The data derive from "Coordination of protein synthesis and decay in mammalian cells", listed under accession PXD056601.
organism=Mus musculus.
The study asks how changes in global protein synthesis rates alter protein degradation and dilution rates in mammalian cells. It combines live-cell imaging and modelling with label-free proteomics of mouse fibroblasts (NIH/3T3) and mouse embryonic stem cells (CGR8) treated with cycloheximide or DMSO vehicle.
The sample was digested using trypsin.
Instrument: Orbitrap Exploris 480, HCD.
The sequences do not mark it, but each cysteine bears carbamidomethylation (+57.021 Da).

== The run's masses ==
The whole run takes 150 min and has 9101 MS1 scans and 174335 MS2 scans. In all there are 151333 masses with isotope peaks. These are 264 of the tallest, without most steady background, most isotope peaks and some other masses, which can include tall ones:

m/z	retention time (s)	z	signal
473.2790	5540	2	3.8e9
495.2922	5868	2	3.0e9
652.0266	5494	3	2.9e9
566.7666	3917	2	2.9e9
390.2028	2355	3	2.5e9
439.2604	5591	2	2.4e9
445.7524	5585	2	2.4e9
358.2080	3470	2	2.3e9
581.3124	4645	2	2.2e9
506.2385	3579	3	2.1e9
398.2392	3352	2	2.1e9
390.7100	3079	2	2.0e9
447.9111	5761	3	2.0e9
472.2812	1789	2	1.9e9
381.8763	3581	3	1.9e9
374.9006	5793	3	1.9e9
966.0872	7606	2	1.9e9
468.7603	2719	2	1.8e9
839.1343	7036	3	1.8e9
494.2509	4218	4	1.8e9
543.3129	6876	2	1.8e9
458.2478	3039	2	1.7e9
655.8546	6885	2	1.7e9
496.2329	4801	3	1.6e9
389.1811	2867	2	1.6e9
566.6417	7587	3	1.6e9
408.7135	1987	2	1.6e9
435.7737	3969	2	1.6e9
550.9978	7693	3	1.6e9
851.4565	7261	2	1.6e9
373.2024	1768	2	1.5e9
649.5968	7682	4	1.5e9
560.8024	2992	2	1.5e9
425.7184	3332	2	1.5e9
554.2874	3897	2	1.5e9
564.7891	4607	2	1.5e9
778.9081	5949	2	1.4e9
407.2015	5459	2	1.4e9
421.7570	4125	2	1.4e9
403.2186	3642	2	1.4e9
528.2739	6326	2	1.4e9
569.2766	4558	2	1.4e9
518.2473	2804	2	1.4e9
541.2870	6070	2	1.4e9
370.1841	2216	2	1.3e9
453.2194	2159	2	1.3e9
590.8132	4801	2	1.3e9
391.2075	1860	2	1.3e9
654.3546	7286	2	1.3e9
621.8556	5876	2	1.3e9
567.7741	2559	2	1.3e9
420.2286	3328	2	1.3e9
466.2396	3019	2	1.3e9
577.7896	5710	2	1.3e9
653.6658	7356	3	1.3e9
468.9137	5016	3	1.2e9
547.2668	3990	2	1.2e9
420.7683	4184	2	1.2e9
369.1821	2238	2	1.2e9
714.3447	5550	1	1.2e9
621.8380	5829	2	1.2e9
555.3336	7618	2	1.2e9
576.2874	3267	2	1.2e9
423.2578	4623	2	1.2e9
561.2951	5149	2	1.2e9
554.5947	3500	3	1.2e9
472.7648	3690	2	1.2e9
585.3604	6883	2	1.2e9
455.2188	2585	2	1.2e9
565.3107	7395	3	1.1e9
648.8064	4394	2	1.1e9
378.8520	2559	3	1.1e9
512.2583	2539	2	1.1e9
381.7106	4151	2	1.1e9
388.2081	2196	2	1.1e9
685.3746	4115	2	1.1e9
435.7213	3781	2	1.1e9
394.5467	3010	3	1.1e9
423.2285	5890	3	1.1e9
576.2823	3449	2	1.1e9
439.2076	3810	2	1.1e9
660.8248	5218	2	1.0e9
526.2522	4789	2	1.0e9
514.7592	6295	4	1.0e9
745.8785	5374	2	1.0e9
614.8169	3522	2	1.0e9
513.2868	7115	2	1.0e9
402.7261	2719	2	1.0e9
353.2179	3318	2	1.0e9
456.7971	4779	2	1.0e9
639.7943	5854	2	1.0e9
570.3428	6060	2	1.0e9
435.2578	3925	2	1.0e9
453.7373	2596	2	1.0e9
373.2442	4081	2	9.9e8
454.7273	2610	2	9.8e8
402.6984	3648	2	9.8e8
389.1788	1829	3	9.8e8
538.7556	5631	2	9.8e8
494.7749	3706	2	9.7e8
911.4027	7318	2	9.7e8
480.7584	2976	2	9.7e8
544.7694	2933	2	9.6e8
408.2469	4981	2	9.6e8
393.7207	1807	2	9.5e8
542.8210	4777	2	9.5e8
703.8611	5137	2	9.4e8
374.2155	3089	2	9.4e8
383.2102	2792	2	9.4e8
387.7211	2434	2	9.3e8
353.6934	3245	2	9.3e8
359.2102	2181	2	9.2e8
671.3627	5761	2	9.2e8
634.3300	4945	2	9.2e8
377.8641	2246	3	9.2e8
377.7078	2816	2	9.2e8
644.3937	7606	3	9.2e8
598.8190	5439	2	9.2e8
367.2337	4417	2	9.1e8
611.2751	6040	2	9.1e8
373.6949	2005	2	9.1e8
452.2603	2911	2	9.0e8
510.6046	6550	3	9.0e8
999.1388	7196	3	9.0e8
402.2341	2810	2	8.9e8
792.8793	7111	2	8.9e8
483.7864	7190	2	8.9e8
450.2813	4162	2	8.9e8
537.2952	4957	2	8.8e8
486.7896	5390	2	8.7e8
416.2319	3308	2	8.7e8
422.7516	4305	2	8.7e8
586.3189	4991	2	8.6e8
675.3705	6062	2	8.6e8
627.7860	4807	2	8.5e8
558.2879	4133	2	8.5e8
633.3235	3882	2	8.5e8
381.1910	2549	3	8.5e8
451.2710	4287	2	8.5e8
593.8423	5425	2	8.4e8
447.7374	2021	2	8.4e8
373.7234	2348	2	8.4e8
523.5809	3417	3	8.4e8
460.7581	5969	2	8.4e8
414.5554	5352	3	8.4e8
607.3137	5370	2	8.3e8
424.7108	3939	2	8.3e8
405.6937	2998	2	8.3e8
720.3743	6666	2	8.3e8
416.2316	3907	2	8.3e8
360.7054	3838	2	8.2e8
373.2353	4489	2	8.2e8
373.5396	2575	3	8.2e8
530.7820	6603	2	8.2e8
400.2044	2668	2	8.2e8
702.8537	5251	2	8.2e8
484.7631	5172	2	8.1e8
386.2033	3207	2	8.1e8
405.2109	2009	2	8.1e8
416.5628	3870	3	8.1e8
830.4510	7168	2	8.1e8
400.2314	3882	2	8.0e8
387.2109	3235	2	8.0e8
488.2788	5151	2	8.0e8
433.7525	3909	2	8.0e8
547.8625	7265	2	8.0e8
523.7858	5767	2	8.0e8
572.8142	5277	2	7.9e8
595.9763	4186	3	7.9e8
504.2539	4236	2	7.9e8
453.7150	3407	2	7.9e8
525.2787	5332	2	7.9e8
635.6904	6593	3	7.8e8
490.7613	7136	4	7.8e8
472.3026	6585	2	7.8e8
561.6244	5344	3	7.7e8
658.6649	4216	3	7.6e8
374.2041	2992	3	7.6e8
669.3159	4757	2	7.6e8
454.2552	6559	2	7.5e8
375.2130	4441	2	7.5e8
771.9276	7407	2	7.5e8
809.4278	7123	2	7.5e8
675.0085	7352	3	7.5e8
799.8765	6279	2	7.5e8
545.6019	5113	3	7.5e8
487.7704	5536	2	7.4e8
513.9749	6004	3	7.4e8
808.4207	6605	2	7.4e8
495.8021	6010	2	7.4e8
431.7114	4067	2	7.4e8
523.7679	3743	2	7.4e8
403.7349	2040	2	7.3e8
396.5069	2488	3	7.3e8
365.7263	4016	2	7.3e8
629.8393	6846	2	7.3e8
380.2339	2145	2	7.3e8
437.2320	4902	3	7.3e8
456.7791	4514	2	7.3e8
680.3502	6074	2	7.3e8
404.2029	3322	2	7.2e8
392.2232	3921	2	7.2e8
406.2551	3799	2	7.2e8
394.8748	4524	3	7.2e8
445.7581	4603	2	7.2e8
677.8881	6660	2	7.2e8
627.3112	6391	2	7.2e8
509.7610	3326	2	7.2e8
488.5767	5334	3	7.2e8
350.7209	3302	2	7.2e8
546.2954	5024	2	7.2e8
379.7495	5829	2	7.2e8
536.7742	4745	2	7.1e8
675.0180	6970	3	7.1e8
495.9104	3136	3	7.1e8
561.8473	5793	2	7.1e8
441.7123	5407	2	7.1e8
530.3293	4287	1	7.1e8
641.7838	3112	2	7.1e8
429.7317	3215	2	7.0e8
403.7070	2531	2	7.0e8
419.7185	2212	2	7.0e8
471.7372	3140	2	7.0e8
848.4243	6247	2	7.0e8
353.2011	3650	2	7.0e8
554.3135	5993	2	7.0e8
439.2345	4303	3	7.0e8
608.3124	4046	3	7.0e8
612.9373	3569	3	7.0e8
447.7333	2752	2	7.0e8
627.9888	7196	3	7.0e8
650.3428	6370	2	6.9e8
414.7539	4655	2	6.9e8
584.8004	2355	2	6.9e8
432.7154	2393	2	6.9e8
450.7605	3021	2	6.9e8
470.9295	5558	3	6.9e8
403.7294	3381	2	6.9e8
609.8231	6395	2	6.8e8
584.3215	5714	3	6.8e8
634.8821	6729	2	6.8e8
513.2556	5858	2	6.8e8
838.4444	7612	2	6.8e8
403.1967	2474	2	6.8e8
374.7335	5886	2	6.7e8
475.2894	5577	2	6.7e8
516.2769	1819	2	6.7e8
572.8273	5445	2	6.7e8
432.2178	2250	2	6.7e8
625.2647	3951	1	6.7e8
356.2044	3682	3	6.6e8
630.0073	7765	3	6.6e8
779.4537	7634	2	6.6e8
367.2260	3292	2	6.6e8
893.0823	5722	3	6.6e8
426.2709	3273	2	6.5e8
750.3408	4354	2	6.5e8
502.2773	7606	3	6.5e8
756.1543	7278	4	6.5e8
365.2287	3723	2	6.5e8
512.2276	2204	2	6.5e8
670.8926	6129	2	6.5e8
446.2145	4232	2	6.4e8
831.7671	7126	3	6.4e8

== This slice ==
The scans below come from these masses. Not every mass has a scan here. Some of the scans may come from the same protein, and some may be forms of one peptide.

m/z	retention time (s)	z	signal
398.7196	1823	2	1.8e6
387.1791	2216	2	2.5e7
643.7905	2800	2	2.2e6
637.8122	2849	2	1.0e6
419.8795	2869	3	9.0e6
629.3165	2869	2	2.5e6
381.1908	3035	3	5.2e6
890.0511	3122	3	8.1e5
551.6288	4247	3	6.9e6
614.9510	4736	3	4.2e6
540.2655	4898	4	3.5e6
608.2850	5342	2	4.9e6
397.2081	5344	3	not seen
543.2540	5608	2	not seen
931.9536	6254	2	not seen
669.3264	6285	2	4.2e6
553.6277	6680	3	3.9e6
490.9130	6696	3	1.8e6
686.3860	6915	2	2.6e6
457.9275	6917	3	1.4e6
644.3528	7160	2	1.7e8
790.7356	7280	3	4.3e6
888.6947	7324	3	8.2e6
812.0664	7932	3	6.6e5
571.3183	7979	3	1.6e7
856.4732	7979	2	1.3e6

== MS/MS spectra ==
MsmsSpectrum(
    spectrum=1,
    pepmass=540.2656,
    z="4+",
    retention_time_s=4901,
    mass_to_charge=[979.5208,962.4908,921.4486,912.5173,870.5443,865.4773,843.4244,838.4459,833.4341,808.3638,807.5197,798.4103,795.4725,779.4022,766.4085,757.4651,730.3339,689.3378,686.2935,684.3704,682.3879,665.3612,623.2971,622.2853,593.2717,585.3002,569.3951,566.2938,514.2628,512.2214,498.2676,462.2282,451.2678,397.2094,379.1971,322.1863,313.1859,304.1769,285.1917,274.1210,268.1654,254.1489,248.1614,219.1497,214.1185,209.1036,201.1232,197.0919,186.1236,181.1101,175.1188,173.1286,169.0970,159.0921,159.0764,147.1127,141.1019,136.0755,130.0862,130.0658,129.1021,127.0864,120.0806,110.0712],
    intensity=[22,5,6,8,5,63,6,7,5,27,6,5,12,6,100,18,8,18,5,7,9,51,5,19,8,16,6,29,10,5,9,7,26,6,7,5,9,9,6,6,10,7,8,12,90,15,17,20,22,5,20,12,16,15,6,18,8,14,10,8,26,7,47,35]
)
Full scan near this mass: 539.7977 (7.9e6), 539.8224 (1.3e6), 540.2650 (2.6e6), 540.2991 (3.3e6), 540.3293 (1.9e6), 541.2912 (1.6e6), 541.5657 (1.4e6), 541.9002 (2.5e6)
Fragment annotation:
  147.11 y1
  248.16 y2
  593.27 y5
  730.33 y6
  843.42 y7
  514.26 b4
  585.30 b5
  684.37 b6
  798.41 b7
  129.10 y1-H2O
  130.09 y1-NH3
  498.27 y9-H2O(2+)
  110.07 H immonium
ID: ERVEAVNM(+15.99)AEGIIHDTETK (confidence 90%)

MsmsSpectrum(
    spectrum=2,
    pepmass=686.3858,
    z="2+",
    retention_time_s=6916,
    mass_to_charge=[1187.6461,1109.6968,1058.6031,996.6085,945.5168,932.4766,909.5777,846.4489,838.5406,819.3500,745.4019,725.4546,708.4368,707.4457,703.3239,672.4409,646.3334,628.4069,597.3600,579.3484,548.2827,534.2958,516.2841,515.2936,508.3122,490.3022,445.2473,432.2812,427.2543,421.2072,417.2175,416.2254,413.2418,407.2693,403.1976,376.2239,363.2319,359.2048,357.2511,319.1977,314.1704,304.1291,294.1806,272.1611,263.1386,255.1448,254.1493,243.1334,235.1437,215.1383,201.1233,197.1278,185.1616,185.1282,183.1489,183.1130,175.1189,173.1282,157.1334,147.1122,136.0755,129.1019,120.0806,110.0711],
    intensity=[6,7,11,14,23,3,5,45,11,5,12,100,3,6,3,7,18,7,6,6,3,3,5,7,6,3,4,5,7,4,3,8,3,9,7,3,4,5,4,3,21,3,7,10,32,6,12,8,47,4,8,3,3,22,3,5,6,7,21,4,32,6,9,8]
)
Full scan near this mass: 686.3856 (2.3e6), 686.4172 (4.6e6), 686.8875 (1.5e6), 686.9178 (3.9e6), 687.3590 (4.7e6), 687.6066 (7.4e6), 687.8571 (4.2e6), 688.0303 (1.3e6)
Fragment annotation:
  175.12 y1
  359.20 y3
  416.23 y4
  515.29 y5
  646.33 y6
  745.40 y7
  846.45 y8
  945.52 y9
  1058.60 y10
  1187.65 y11
  185.13 b2
  314.17 b3
  427.25 b4
  255.14 y2-NH3
  508.31 b5-H2O
  157.13 a2
ID: ALELVTVMVGSPR (confidence 99%)

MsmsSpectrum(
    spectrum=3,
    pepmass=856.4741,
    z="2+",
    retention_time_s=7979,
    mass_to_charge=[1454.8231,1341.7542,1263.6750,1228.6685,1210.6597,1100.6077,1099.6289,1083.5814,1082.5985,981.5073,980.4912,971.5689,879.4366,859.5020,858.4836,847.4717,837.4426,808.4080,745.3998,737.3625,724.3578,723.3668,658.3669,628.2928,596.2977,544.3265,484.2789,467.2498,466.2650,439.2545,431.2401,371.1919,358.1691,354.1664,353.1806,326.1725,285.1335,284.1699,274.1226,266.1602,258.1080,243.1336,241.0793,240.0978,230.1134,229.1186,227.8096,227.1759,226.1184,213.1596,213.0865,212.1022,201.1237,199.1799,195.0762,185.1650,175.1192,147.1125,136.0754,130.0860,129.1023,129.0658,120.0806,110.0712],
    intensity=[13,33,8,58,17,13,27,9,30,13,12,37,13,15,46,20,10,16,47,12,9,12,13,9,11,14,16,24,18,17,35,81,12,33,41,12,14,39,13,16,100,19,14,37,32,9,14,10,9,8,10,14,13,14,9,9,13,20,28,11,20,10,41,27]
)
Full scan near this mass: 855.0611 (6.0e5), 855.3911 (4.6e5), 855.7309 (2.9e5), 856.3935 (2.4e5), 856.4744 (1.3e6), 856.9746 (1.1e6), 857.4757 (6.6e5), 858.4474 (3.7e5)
Fragment annotation:
  147.11 y1
  284.17 y2
  431.24 y3
  544.33 y4
  658.37 y5
  745.40 y6
  858.48 y7
  971.57 y8
  1099.63 y9
  1228.67 y10
  1341.75 y11
  1454.82 y12
  258.11 b2
  371.19 b3
  484.28 b4
  129.10 y1-H2O
  130.09 y1-NH3
  266.16 y2-H2O
  1082.60 y9-NH3
  1210.66 y10-H2O
  240.10 b2-H2O
  241.08 b2-NH3
  353.18 b3-H2O
  354.17 b3-NH3
  466.27 b4-H2O
  467.25 b4-NH3
  596.30 b5-NH3
  723.37 b6-H2O
  724.36 b6-NH3
  837.44 b7-NH3
  230.11 a2
  847.47 p-H2O(2+)
  199.18 internal II-CO
  201.12 internal LS
  227.18 internal II
  243.13 internal EI
  285.13 internal FH
  110.07 H immonium
  120.08 F immonium
ID: QEIIEQLLSNIFHK (confidence 99%)

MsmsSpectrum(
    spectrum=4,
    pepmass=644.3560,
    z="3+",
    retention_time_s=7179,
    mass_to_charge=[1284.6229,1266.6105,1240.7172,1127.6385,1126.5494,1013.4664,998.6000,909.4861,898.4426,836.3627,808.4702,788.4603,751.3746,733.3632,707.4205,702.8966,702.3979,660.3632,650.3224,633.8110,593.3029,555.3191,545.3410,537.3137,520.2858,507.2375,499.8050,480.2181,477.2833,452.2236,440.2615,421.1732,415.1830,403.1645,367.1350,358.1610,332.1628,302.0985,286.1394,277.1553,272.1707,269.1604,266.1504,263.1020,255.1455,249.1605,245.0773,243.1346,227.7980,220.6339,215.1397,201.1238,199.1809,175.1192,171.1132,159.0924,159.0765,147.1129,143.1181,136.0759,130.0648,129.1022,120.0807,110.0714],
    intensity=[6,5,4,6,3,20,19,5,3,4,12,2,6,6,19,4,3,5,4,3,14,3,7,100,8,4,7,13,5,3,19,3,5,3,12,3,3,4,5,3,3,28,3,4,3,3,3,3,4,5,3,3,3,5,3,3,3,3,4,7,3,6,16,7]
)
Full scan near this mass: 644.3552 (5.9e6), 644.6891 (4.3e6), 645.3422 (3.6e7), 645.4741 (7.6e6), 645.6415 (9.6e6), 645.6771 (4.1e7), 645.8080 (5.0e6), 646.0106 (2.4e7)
Fragment annotation:
  175.12 y1
  545.34 y5
  660.36 y6
  788.46 y7
  998.60 y9
  499.81 y9(2+)
  1127.64 y10
  1240.72 y11
  702.40 y12(2+)
  909.49 y16(2+)
  171.11 b2
  286.14 b3
  415.18 b4
  555.32 y10-H2O(2+)
  143.12 a2
  136.08 Y immonium
  702.90 y12(2+) 13C
ID: IGDELYLEPLKDGLSLR (confidence 99%)
Likely also present: DNHLLGTFDLTGIPPAPR/3 at m/z 645.34, with y2 272.17, b3 367.14, y4 440.26, b4 480.22, y5 537.31, b5 593.30, b6 650.32, y7 707.42, b7 751.37, y8 808.47, b8 898.44, b9 1013.47, b10 1126.55, b12 1284.62

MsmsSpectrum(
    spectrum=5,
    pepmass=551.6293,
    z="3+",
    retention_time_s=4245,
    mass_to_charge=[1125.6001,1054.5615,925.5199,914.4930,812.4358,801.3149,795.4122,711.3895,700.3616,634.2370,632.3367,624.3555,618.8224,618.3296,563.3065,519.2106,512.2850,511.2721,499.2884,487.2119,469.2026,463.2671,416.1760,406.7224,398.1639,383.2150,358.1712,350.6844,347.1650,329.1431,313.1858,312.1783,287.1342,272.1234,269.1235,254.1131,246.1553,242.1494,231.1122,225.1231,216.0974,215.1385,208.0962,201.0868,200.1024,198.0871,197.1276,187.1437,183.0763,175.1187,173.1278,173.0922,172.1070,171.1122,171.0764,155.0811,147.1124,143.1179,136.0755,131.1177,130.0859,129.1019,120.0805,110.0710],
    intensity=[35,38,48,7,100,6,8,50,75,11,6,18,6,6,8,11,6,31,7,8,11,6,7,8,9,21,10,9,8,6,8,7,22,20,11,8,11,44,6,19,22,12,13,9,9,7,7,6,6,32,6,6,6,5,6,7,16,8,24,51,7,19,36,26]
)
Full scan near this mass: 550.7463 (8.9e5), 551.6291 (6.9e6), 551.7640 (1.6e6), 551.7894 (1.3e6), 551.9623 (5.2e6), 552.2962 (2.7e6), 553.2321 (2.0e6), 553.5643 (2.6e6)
Fragment annotation:
  175.12 y1
  246.16 y2
  383.22 y3
  511.27 y4
  624.36 y5
  711.39 y6
  812.44 y7
  406.72 y7(2+)
  925.52 y8
  463.27 y8(2+)
  1054.56 y9
  1125.60 y10
  563.31 y10(2+)
  242.15 b2
  313.19 b3
  795.41 y7-NH3
  618.33 y11-H2O(2+)
  618.82 y11-NH3(2+)
  225.12 b2-NH3
  172.11 internal QA-CO
  173.09 internal AE-CO
  183.08 internal AE-H2O
  187.14 internal IT-CO
  197.13 internal IT-H2O
  198.09 internal SQ-H2O
  200.10 internal QA
  201.09 internal AE
  215.14 internal IT
  216.10 internal SQ
  269.12 internal QAS-H2O
  287.13 internal QAS
  329.14 internal QAE
  358.17 internal ASQA
  416.18 internal SQAE
  110.07 H immonium
ID: LQASQAEITSLQHAR (confidence 99%)

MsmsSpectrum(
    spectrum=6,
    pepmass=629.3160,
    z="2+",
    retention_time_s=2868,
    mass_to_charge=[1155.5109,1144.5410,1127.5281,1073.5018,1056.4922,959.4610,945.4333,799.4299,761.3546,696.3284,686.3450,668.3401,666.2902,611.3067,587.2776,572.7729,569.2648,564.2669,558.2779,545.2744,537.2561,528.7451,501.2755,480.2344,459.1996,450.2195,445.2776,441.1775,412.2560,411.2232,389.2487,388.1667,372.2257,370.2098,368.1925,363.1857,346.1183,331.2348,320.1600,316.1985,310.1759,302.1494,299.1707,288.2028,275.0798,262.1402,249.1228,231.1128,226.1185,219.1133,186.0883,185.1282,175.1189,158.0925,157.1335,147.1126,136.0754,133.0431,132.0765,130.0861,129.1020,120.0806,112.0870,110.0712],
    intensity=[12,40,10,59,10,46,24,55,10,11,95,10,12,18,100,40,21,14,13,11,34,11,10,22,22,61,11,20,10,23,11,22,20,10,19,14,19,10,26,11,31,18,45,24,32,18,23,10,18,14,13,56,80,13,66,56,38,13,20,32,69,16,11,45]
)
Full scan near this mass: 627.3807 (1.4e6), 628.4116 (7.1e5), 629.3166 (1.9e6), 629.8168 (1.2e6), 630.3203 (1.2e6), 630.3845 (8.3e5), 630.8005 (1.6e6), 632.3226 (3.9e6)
Fragment annotation:
  147.11 y1
  262.14 y2
  363.19 y3
  450.22 y4
  587.28 y5
  686.35 y6
  799.43 y7
  959.46 y8
  480.23 y8(2+)
  1073.50 y9
  537.26 y9(2+)
  1144.54 y10
  572.77 y10(2+)
  185.13 b2
  299.17 b3
  459.20 b4
  129.10 y1-H2O
  130.09 y1-NH3
  569.26 y5-H2O
  668.34 y6-H2O
  528.75 y9-NH3(2+)
  157.13 a2
  158.09 internal AN-CO
  186.09 internal AN
  275.08 internal NC
  346.12 internal ANC
  388.17 internal NCI
  110.07 H immonium
  133.04 C(cam) immonium
ID: IANCIVHSTDK (confidence 99%)

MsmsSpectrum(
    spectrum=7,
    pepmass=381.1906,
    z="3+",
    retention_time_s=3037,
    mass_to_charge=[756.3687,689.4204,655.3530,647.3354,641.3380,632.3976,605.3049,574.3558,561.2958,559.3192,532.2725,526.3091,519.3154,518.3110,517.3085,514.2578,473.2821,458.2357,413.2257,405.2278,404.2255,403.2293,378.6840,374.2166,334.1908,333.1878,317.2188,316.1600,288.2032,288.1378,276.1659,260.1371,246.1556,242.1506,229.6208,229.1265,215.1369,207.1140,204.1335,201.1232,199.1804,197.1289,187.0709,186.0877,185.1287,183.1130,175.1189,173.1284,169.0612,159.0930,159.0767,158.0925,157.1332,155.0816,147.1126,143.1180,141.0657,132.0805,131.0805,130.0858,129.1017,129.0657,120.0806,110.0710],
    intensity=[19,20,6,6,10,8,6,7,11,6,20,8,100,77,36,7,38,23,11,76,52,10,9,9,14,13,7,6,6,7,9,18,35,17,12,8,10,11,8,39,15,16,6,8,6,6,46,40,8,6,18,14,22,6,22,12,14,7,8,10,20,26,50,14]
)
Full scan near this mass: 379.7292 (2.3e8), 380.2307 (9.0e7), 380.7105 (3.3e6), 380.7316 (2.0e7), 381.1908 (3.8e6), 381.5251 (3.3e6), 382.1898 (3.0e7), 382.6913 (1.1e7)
Fragment annotation:
  175.12 y1
  276.17 y2
  413.23 y3
  207.11 y3(2+)
  526.31 y4
  641.34 y5
  756.37 y6
  378.68 y6(2+)
  186.09 b2
  169.06 b2-NH3
  158.09 a2
  110.07 H immonium
ID: GQSLDDLHTR (confidence 90%)

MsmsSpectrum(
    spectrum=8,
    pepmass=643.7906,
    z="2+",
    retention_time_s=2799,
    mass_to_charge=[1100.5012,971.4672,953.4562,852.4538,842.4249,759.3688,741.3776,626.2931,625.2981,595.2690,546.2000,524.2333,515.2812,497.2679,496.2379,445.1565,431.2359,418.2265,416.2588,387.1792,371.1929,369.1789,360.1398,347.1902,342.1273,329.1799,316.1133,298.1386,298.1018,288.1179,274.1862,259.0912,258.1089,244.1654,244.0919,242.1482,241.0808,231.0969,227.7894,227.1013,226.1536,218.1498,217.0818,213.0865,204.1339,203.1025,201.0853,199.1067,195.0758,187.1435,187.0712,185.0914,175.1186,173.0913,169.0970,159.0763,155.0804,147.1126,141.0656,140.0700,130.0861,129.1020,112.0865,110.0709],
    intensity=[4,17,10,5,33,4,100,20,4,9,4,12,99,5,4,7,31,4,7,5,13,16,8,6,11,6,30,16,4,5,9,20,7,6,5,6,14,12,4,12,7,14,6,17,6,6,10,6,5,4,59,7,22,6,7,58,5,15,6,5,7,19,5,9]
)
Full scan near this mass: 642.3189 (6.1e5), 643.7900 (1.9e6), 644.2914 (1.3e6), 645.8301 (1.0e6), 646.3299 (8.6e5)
Fragment annotation:
  147.11 y1
  218.15 y2
  347.19 y3
  418.23 y4
  515.28 y5
  741.38 y7
  371.19 y7(2+)
  842.42 y8
  971.47 y9
  1100.50 y10
  187.07 b2
  316.11 b3
  445.16 b4
  546.20 b5
  129.10 y1-H2O
  130.09 y1-NH3
  329.18 y3-H2O
  497.27 y5-H2O
  953.46 y9-H2O
  298.10 b3-H2O
  159.08 a2
  288.12 a3
  169.10 internal PA
  173.09 internal AE-CO
  199.11 internal TP
  201.09 internal AE
  203.10 internal ET-CO
  213.09 internal ET-H2O
  227.10 internal PE
  231.10 internal ET
  241.08 internal EE-H2O
  259.09 internal EE
  298.14 internal EPA
  342.13 internal EET-H2O
  360.14 internal EET
  369.18 internal PAEA
  524.23 internal PEPAE
  595.27 internal PEPAEA
ID: DAEETPEPAEAK (confidence 99%)

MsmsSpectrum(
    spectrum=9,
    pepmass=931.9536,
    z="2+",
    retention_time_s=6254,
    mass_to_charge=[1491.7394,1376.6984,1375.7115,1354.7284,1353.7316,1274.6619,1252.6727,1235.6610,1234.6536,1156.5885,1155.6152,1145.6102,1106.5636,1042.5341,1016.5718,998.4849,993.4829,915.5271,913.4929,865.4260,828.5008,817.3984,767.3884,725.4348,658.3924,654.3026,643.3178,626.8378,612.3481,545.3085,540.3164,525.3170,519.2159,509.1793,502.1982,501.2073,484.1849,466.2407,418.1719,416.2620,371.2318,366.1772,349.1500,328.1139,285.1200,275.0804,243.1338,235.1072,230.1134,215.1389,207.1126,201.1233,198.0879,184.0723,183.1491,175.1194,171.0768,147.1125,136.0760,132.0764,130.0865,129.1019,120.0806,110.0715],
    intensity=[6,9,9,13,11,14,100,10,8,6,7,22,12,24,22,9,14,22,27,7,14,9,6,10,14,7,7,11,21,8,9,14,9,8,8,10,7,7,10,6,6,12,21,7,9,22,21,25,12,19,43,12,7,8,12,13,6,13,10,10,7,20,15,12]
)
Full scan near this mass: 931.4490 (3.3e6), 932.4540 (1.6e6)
Fragment annotation:
  175.12 y1
  416.26 y3
  545.31 y4
  658.39 y5
  828.50 y7
  915.53 y8
  1016.57 y9
  1145.61 y10
  1274.66 y11
  1375.71 y12
  243.13 b2
  215.14 a2
  371.23 internal SGLL
ID: LEEDTEETSGLLEQLR with an M+1 precursor (confidence 99%)

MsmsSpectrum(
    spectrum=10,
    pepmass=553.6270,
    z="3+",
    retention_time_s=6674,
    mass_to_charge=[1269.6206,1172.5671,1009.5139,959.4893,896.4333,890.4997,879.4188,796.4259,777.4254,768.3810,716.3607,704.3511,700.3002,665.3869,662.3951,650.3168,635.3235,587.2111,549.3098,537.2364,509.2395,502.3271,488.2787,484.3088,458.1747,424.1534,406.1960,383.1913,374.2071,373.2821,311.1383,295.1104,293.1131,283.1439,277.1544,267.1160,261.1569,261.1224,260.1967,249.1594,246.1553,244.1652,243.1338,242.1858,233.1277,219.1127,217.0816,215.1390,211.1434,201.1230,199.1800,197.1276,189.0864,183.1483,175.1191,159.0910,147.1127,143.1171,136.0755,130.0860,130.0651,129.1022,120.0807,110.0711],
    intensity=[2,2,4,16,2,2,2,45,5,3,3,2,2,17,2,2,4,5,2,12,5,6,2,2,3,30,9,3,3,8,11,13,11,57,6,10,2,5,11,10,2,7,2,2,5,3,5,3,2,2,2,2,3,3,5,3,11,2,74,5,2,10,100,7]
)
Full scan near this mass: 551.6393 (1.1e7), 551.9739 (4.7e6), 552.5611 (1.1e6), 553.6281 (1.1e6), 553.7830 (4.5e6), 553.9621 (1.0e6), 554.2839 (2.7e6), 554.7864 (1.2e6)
Fragment annotation:
  147.11 y1
  244.17 y2
  768.38 y6
  896.43 y7
  1009.51 y8
  1172.57 y9
  1269.62 y10
  635.32 y10(2+)
  277.15 b2
  129.10 y1-H2O
  130.09 y1-NH3
  879.42 y7-NH3
  249.16 a2
  374.21 internal YLP
  110.07 H immonium
  136.08 Y immonium
  159.09 W immonium
ID: IYLPYLQNWSHPK (confidence 99%)
Likely also present: FYMYEILK/2 at m/z 553.78, with y2 260.20, b2 311.14, y3 373.28, y5 665.39, y6 796.43, y7 959.49

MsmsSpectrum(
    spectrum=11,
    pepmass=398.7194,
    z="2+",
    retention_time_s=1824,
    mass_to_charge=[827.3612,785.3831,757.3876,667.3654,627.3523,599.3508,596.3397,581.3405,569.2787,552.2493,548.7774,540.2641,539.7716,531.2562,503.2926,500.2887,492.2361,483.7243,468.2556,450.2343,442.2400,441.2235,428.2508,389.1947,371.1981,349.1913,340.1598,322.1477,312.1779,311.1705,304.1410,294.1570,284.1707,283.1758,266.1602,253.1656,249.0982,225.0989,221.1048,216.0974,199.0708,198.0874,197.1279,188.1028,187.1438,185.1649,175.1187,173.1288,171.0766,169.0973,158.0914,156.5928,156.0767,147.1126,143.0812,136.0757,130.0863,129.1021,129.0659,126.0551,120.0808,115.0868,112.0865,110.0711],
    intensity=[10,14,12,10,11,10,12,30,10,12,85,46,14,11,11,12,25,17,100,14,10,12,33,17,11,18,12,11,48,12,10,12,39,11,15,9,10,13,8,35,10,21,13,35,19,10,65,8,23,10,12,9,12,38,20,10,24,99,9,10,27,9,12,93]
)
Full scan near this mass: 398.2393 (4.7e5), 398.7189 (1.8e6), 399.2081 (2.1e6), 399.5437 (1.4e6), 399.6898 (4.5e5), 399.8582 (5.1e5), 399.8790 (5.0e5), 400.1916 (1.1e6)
Fragment annotation:
  147.11 y1
  284.17 y2
  468.26 y4
  581.34 y5
  216.10 b2
  129.10 y1-H2O
  130.09 y1-NH3
  266.16 y2-H2O
  198.09 b2-H2O
  199.07 b2-NH3
  311.17 b3-H2O
  188.10 a2
  304.14 internal PSH-H2O
  322.15 internal PSH
  110.07 H immonium
ID: NTLPSHK (confidence 80%); alternatively QSISPHK (confidence 15%)

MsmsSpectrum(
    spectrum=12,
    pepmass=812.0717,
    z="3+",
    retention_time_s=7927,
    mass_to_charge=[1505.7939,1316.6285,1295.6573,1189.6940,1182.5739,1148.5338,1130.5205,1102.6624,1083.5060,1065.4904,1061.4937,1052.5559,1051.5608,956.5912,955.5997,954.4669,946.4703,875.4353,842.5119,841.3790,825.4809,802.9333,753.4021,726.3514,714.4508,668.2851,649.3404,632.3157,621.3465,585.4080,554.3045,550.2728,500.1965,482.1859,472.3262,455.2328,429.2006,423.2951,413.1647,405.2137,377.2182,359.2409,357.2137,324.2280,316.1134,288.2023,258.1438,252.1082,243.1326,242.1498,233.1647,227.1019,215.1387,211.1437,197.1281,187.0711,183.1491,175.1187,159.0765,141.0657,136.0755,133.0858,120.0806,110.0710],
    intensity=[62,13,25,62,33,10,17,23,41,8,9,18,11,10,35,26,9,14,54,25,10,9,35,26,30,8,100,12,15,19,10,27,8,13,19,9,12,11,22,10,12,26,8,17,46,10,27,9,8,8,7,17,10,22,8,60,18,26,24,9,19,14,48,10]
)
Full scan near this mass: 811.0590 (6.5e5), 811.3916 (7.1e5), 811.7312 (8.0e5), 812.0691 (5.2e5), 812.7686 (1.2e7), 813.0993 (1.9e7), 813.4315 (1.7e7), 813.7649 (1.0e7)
Fragment annotation: -
ID: no reliable match
A peptide near this m/z would explain some peaks: HNLGQVPEADSVSFLQELLALR/3 at m/z 812.77, with y1 175.12, b2 252.11, y2 288.20, y3 359.24, y4 472.33, b5 550.27, y5 585.41, b6 649.34, y6 714.45, y7 842.51, b8 875.44, b9 946.47, y8 955.60, y9 1102.66, b11 1148.53, y10 1189.69

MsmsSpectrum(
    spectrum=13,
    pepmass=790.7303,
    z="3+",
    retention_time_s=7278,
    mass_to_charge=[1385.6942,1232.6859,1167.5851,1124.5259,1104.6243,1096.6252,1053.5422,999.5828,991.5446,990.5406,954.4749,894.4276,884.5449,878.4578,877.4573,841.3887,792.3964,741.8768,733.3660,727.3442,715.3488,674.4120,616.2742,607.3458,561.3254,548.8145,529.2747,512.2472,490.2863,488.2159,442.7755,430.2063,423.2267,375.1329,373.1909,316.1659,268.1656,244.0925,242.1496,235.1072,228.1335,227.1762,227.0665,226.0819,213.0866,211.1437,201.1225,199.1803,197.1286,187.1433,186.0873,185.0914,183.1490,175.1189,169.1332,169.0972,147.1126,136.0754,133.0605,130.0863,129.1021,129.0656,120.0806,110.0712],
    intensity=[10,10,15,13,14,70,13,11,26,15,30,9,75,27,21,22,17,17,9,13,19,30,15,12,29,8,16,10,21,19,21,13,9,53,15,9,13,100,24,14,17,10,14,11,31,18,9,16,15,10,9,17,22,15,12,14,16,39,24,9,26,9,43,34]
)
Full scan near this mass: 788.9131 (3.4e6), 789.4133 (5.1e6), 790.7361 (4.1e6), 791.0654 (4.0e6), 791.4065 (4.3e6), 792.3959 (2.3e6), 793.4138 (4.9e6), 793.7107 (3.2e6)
Fragment annotation:
  147.11 y1
  490.29 y4
  561.33 y5
  674.41 y6
  884.54 y8
  442.78 y8(2+)
  1096.63 y10
  548.81 y10(2+)
  244.09 b2
  375.13 b3
  488.22 b4
  616.27 b5
  715.35 b6
  129.10 y1-H2O
  130.09 y1-NH3
  226.08 b2-H2O
  227.07 b2-NH3
  373.19 internal QML
  423.23 internal PDPL
  607.35 internal PDPLLA
ID: DQMLQVQNSTEPDPLLATLEK (confidence 99%)

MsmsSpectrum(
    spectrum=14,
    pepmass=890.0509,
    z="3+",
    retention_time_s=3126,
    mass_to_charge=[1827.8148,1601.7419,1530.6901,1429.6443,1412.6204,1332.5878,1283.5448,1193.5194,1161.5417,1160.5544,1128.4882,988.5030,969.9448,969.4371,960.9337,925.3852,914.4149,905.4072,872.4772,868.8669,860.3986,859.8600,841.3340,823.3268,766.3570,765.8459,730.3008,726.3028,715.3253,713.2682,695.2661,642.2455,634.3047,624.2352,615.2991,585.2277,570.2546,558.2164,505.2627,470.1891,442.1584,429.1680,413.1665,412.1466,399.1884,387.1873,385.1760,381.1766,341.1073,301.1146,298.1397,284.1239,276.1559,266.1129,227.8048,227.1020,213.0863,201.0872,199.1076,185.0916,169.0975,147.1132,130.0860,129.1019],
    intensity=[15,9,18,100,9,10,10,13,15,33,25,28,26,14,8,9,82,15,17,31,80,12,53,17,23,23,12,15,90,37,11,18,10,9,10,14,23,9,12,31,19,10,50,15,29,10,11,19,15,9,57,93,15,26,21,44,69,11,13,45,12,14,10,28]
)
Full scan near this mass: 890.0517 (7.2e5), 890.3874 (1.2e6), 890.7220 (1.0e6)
Fragment annotation:
  147.11 y1
  276.16 y2
  505.26 y4
  634.30 y5
  860.40 y7
  988.50 y8
  1160.55 y10
  1332.59 y12
  1429.64 y13
  715.33 y13(2+)
  1530.69 y14
  765.85 y14(2+)
  1601.74 y15
  1827.81 y17
  914.41 y17(2+)
  1128.49 y22(2+)
  213.09 b2
  284.12 b3
  413.17 b4
  470.19 b5
  642.25 b7
  713.27 b8
  841.33 b9
  129.10 y1-H2O
  130.09 y1-NH3
  387.19 y3-NH3
  1412.62 y13-NH3
  905.41 y17-H2O(2+)
  969.44 y18-H2O(2+)
  969.94 y18-NH3(2+)
  266.11 b3-H2O
  624.24 b7-H2O
  695.27 b8-H2O
  823.33 b9-H2O
  185.09 a2
  169.10 internal PA
  199.11 internal TP
  201.09 internal AE
  227.10 internal PE
  298.14 internal PAE
  301.11 internal GN(+0.98)GA
  399.19 internal PEAT
  442.16 internal PGDGD
  570.25 internal PGDGDK
ID: DPAEGN(+0.98)GAQPEATPGDGDKPEETQEK (confidence 90%)

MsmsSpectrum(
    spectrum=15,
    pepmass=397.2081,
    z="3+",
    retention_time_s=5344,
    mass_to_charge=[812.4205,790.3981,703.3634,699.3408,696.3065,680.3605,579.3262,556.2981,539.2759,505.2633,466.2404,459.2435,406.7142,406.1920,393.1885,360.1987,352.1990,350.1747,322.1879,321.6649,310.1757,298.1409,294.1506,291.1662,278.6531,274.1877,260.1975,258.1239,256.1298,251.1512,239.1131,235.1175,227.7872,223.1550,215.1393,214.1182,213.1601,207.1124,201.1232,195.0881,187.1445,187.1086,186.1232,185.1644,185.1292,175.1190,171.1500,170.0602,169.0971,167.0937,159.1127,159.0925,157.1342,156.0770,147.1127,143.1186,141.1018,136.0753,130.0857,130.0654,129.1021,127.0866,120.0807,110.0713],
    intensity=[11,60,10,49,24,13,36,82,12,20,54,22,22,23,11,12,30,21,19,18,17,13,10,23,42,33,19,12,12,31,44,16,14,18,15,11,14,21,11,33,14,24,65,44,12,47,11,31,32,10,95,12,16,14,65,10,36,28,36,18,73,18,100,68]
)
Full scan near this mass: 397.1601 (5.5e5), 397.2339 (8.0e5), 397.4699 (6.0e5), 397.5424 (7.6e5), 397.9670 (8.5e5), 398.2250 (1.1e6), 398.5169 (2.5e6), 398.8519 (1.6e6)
Fragment annotation:
  175.12 y1
  322.19 y2
  459.24 y3
  556.30 y4
  278.65 y4(2+)
  703.36 y5
  790.40 y6
  214.12 b2
  539.28 y4-NH3
  186.12 a2
  110.07 H immonium
  120.08 F immonium
ID: NVSVSFPHFR (confidence 99%)

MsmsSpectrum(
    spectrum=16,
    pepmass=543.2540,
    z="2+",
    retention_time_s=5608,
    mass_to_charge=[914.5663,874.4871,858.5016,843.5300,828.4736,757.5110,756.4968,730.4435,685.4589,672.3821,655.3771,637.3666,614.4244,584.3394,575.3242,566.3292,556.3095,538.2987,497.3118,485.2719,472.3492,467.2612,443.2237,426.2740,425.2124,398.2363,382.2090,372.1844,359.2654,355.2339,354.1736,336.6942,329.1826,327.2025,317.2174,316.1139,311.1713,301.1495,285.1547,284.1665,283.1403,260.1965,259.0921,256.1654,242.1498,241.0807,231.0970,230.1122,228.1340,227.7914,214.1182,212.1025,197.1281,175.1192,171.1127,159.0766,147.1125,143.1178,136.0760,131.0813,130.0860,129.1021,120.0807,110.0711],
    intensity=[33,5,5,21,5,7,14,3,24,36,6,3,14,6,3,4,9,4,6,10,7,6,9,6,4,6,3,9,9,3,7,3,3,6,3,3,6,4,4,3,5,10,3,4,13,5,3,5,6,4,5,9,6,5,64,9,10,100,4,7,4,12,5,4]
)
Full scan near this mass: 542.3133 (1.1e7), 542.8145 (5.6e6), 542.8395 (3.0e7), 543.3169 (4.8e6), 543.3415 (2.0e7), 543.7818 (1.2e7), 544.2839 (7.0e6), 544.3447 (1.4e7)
Fragment annotation: -
ID: no reliable match
A peptide near this m/z would explain some peaks: AVASAAAALVLK/2 at m/z 542.84, with y1 147.11, b2 171.11, b3 242.15, y2 260.20, b4 329.18, y3 359.27, y4 472.35, y6 614.42, y7 685.46, y8 756.50, y9 843.53, y10 914.57

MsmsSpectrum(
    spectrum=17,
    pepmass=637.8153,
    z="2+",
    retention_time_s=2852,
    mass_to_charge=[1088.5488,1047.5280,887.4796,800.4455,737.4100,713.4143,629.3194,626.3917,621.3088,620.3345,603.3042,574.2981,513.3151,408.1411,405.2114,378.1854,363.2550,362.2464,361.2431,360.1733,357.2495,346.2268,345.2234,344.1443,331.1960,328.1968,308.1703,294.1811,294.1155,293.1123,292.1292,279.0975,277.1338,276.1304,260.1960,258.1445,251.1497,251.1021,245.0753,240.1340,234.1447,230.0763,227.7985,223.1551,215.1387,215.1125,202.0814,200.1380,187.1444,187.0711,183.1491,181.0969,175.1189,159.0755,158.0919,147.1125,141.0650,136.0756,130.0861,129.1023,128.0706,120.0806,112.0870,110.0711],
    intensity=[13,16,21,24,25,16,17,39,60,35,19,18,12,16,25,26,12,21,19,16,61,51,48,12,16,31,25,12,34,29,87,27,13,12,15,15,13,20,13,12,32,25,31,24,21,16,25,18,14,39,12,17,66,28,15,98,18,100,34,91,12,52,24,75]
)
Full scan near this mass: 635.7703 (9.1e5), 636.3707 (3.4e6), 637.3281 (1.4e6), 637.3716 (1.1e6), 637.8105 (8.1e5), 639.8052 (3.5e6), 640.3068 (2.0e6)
Fragment annotation:
  147.11 y1
  260.20 y2
  357.25 y3
  626.39 y6
  713.41 y7
  800.45 y8
  887.48 y9
  1088.55 y11
  187.07 b2
  129.10 y1-H2O
  130.09 y1-NH3
  159.08 a2
ID: GESNSSSPATPIK (confidence 99%)

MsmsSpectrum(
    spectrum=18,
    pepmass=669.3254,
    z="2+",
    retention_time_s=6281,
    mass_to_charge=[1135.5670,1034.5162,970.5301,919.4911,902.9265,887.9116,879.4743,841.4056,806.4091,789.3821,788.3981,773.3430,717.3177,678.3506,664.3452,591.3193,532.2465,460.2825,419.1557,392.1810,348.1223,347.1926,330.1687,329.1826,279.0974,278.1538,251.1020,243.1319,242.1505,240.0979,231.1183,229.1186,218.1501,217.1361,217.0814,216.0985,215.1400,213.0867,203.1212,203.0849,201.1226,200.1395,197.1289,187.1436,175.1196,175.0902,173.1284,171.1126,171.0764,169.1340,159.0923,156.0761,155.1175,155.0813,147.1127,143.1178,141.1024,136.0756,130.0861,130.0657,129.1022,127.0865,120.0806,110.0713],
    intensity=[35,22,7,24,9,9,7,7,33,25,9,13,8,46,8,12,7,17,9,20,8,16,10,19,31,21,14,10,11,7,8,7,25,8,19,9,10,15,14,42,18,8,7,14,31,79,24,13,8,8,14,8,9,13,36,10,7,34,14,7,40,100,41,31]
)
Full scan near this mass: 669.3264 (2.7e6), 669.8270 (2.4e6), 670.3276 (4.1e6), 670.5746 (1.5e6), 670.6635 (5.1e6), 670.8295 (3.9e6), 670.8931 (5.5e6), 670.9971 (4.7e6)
Fragment annotation:
  147.11 y1
  218.15 y2
  347.19 y3
  591.32 y5
  678.35 y6
  806.41 y7
  919.49 y8
  1034.52 y9
  1135.57 y10
  203.08 b2
  419.16 b4
  532.25 b5
  129.10 y1-H2O
  130.09 y1-NH3
  200.14 y2-H2O
  201.12 y2-NH3
  329.18 y3-H2O
  330.17 y3-NH3
  788.40 y7-H2O
  789.38 y7-NH3
  175.09 a2
  215.14 internal LE-CO
  216.10 internal QS
  217.08 internal TD
  229.12 internal DL
  242.15 internal LQ
  243.13 internal LE
  348.12 internal MTD
ID: AMTDLQSMLEAK (confidence 99%)

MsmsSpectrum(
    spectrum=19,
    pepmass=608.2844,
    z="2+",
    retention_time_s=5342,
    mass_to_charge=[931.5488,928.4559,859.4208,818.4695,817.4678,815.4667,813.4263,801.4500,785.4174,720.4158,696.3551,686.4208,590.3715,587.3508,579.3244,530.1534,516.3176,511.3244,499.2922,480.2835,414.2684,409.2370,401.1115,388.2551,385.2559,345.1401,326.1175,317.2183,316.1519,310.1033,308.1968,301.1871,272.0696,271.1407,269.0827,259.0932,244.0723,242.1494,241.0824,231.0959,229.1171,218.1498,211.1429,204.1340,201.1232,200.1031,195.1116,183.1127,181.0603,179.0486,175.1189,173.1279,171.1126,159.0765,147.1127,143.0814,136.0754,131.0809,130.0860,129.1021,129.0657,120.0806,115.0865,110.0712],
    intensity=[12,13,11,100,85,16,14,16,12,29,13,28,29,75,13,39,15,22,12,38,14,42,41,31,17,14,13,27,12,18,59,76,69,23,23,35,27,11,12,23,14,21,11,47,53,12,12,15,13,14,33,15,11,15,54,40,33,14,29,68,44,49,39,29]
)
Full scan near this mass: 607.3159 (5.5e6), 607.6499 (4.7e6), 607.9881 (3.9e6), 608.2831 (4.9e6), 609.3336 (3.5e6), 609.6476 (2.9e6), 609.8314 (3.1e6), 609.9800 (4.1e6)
Fragment annotation:
  147.11 y1
  204.13 y2
  317.22 y3
  388.26 y4
  516.32 y5
  587.35 y6
  686.42 y7
  815.47 y8
  272.07 b2
  401.11 b3
  530.15 b4
  129.10 y1-H2O
  130.09 y1-NH3
  499.29 y5-NH3
  244.07 a2
  242.15 internal ALG
  271.14 internal AQA
ID: (-17.03)-QCEEVAQALGK (confidence 99%)
Likely also present: AASDIAMTELPPTHPIR/3 at m/z 607.32, with b2 143.08, y1 175.12, b4 345.14, y3 385.26, y6 720.42, y7 817.47

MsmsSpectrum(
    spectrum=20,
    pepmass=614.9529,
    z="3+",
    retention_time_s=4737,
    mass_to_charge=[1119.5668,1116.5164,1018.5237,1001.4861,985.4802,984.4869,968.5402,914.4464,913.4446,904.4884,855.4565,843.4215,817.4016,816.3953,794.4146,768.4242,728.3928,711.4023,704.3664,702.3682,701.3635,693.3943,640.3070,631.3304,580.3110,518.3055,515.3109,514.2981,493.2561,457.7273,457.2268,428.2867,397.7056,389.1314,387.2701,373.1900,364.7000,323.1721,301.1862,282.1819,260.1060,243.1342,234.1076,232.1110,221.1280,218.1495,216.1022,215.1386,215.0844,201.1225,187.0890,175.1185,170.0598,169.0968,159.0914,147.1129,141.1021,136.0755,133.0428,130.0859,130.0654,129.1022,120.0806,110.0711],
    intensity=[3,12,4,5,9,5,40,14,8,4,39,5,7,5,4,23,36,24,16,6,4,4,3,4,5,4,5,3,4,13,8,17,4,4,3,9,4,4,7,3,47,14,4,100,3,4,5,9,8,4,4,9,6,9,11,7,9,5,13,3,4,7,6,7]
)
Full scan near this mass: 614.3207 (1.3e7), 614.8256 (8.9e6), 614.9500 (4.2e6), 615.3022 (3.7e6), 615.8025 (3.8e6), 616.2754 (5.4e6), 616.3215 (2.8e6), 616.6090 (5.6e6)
Fragment annotation:
  175.12 y1
  518.31 y4
  704.37 y6
  904.49 y8
  1018.52 y9
  1119.57 y10
  640.31 y11(2+)
  1001.49 y9-NH3
  120.08 F immonium
  133.04 C(cam) immonium
  159.09 W immonium
ID: WETFCTNSLGETNKR (confidence 90%)

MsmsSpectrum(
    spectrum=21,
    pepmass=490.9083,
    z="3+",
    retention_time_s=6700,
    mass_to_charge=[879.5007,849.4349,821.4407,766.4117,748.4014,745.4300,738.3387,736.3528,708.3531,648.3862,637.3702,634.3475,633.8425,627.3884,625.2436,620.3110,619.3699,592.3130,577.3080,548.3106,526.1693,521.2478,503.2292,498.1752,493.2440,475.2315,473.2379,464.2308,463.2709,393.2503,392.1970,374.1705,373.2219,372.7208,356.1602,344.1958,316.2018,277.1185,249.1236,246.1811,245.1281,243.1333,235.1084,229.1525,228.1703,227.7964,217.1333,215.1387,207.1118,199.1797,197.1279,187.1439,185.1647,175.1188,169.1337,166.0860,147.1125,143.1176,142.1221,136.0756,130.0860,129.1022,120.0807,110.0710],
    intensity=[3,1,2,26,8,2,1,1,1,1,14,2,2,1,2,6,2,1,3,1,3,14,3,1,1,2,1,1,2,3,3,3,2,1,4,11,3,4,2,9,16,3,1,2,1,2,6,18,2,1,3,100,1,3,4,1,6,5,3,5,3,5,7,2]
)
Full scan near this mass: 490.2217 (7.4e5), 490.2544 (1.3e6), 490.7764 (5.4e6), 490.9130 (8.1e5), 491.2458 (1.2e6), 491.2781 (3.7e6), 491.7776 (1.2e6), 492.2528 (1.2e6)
Fragment annotation:
  175.12 y1
  464.23 y4
  521.25 y5
  620.31 y6
  526.17 b5
  625.24 b6
  738.34 b7
  498.18 a5
ID: SDIGEVILVGGMTR and an aluminium ion in place of three protons (+23.958 Da), position not fixed by the fragments (confidence 40%); alternatively something else (confidence 60%)

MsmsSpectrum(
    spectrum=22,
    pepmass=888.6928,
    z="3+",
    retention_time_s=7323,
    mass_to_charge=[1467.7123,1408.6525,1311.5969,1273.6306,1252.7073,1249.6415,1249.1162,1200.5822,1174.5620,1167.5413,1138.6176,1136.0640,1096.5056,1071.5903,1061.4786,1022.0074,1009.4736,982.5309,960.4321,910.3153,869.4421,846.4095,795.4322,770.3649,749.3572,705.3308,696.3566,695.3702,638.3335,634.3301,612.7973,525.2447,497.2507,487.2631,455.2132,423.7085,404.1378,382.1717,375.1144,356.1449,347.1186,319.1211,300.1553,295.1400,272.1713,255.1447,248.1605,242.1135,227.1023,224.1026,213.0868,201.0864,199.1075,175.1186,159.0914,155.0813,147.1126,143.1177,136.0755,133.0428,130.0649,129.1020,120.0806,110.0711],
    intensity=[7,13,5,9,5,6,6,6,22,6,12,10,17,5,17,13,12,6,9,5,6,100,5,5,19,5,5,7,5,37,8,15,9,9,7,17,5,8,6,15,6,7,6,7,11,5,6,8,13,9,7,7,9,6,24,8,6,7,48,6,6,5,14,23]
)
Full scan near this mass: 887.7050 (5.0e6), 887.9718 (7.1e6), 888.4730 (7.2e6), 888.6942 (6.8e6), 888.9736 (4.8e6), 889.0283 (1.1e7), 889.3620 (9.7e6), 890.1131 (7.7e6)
Fragment annotation:
  175.12 y1
  272.17 y2
  487.26 y4
  634.33 y5
  749.36 y6
  846.41 y7
  423.71 y7(2+)
  1009.47 y8
  1096.51 y9
  1167.54 y10
  1311.60 y12
  1408.65 y13
  375.11 b4
  910.32 b8
  255.14 y2-NH3
  347.12 a4
  155.08 internal PG
  213.09 internal PD
  224.10 internal PGS-H2O
  242.11 internal PGS
  404.14 internal GWC
  120.08 F immonium
  133.04 C(cam) immonium
  136.08 Y immonium
  159.09 W immonium
ID: DGSDYEGWCWPGSASYPDFTNPR (confidence 99%)

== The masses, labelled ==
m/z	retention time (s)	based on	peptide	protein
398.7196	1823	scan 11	NTLPSHK (uncertain)	Polr1d, if the peptide is right
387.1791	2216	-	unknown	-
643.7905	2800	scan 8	DAEETPEPAEAK	Ppp6r3
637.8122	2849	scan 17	GESNSSSPATPIK	Golga3
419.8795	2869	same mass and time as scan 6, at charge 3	IANCIVHSTDK	Ppp6r3
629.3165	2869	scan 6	IANCIVHSTDK	Ppp6r3
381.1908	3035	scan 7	GQSLDDLHTR	Golga3
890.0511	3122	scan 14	DPAEGN(+0.98)GAQPEATPGDGDKPEETQEK	Ganab
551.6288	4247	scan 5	LQASQAEITSLQHAR	Golga3
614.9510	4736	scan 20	WETFCTNSLGETNKR	Ppp6r3
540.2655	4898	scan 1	ERVEAVNM(+15.99)AEGIIHDTETK	Hspa9
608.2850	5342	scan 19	(-17.03)-QCEEVAQALGK	Galk1
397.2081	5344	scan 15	NVSVSFPHFR	Uevld
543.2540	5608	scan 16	unknown	-
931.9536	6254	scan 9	LEEDTEETSGLLEQLR with an M+1 precursor	Golga3
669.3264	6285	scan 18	AMTDLQSMLEAK	Golga3
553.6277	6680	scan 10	IYLPYLQNWSHPK	Uevld
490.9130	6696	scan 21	SDIGEVILVGGMTR plus an aluminium ion in place of three protons (+23.958 Da), site not determined (only a guess)	Hspa9, if the peptide is right
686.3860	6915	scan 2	ALELVTVMVGSPR	Galk1
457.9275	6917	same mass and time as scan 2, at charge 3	ALELVTVMVGSPR	Galk1
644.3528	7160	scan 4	IGDELYLEPLKDGLSLR	Rad9a
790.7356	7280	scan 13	DQMLQVQNSTEPDPLLATLEK	Ppp6r3
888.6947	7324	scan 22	DGSDYEGWCWPGSASYPDFTNPR	Ganab
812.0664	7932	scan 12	unknown	-
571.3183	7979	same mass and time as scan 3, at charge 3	QEIIEQLLSNIFHK	Ppp6r3
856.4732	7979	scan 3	QEIIEQLLSNIFHK	Ppp6r3

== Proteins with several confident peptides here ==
- Scans 2 and 19: 2 peptides of Galactokinase (Galk1, Q9R0N0). These scans cover residues 56-68 and 242-252 of its 392 residues.
- Scans 3, 6, 8, 13 and 20: 5 peptides of Serine/threonine-protein phosphatase 6 regulatory subunit 3 (Ppp6r3, Q922D4). These scans cover residues 224-258, 464-474, 496-510 and 803-814 of its 844 residues.
- Scans 5, 7, 9, 17 and 18: 5 peptides of Golgin subfamily A member 3 (Golga3, P55937). These scans cover residues 479-490, 557-571, 733-742, 795-810 and 1382-1394 of its 1487 residues.
- Scans 10 and 15: 2 peptides of Ubiquitin-conjugating enzyme E2 variant 3 (Uevld, Q3U1V6). These scans cover residues 27-36 and 109-121 of its 471 residues.
- Scans 14 and 22: 2 peptides of Neutral alpha-glucosidase AB (Ganab, Q8BHN3). These scans cover residues 192-217 and 494-516 of its 944 residues.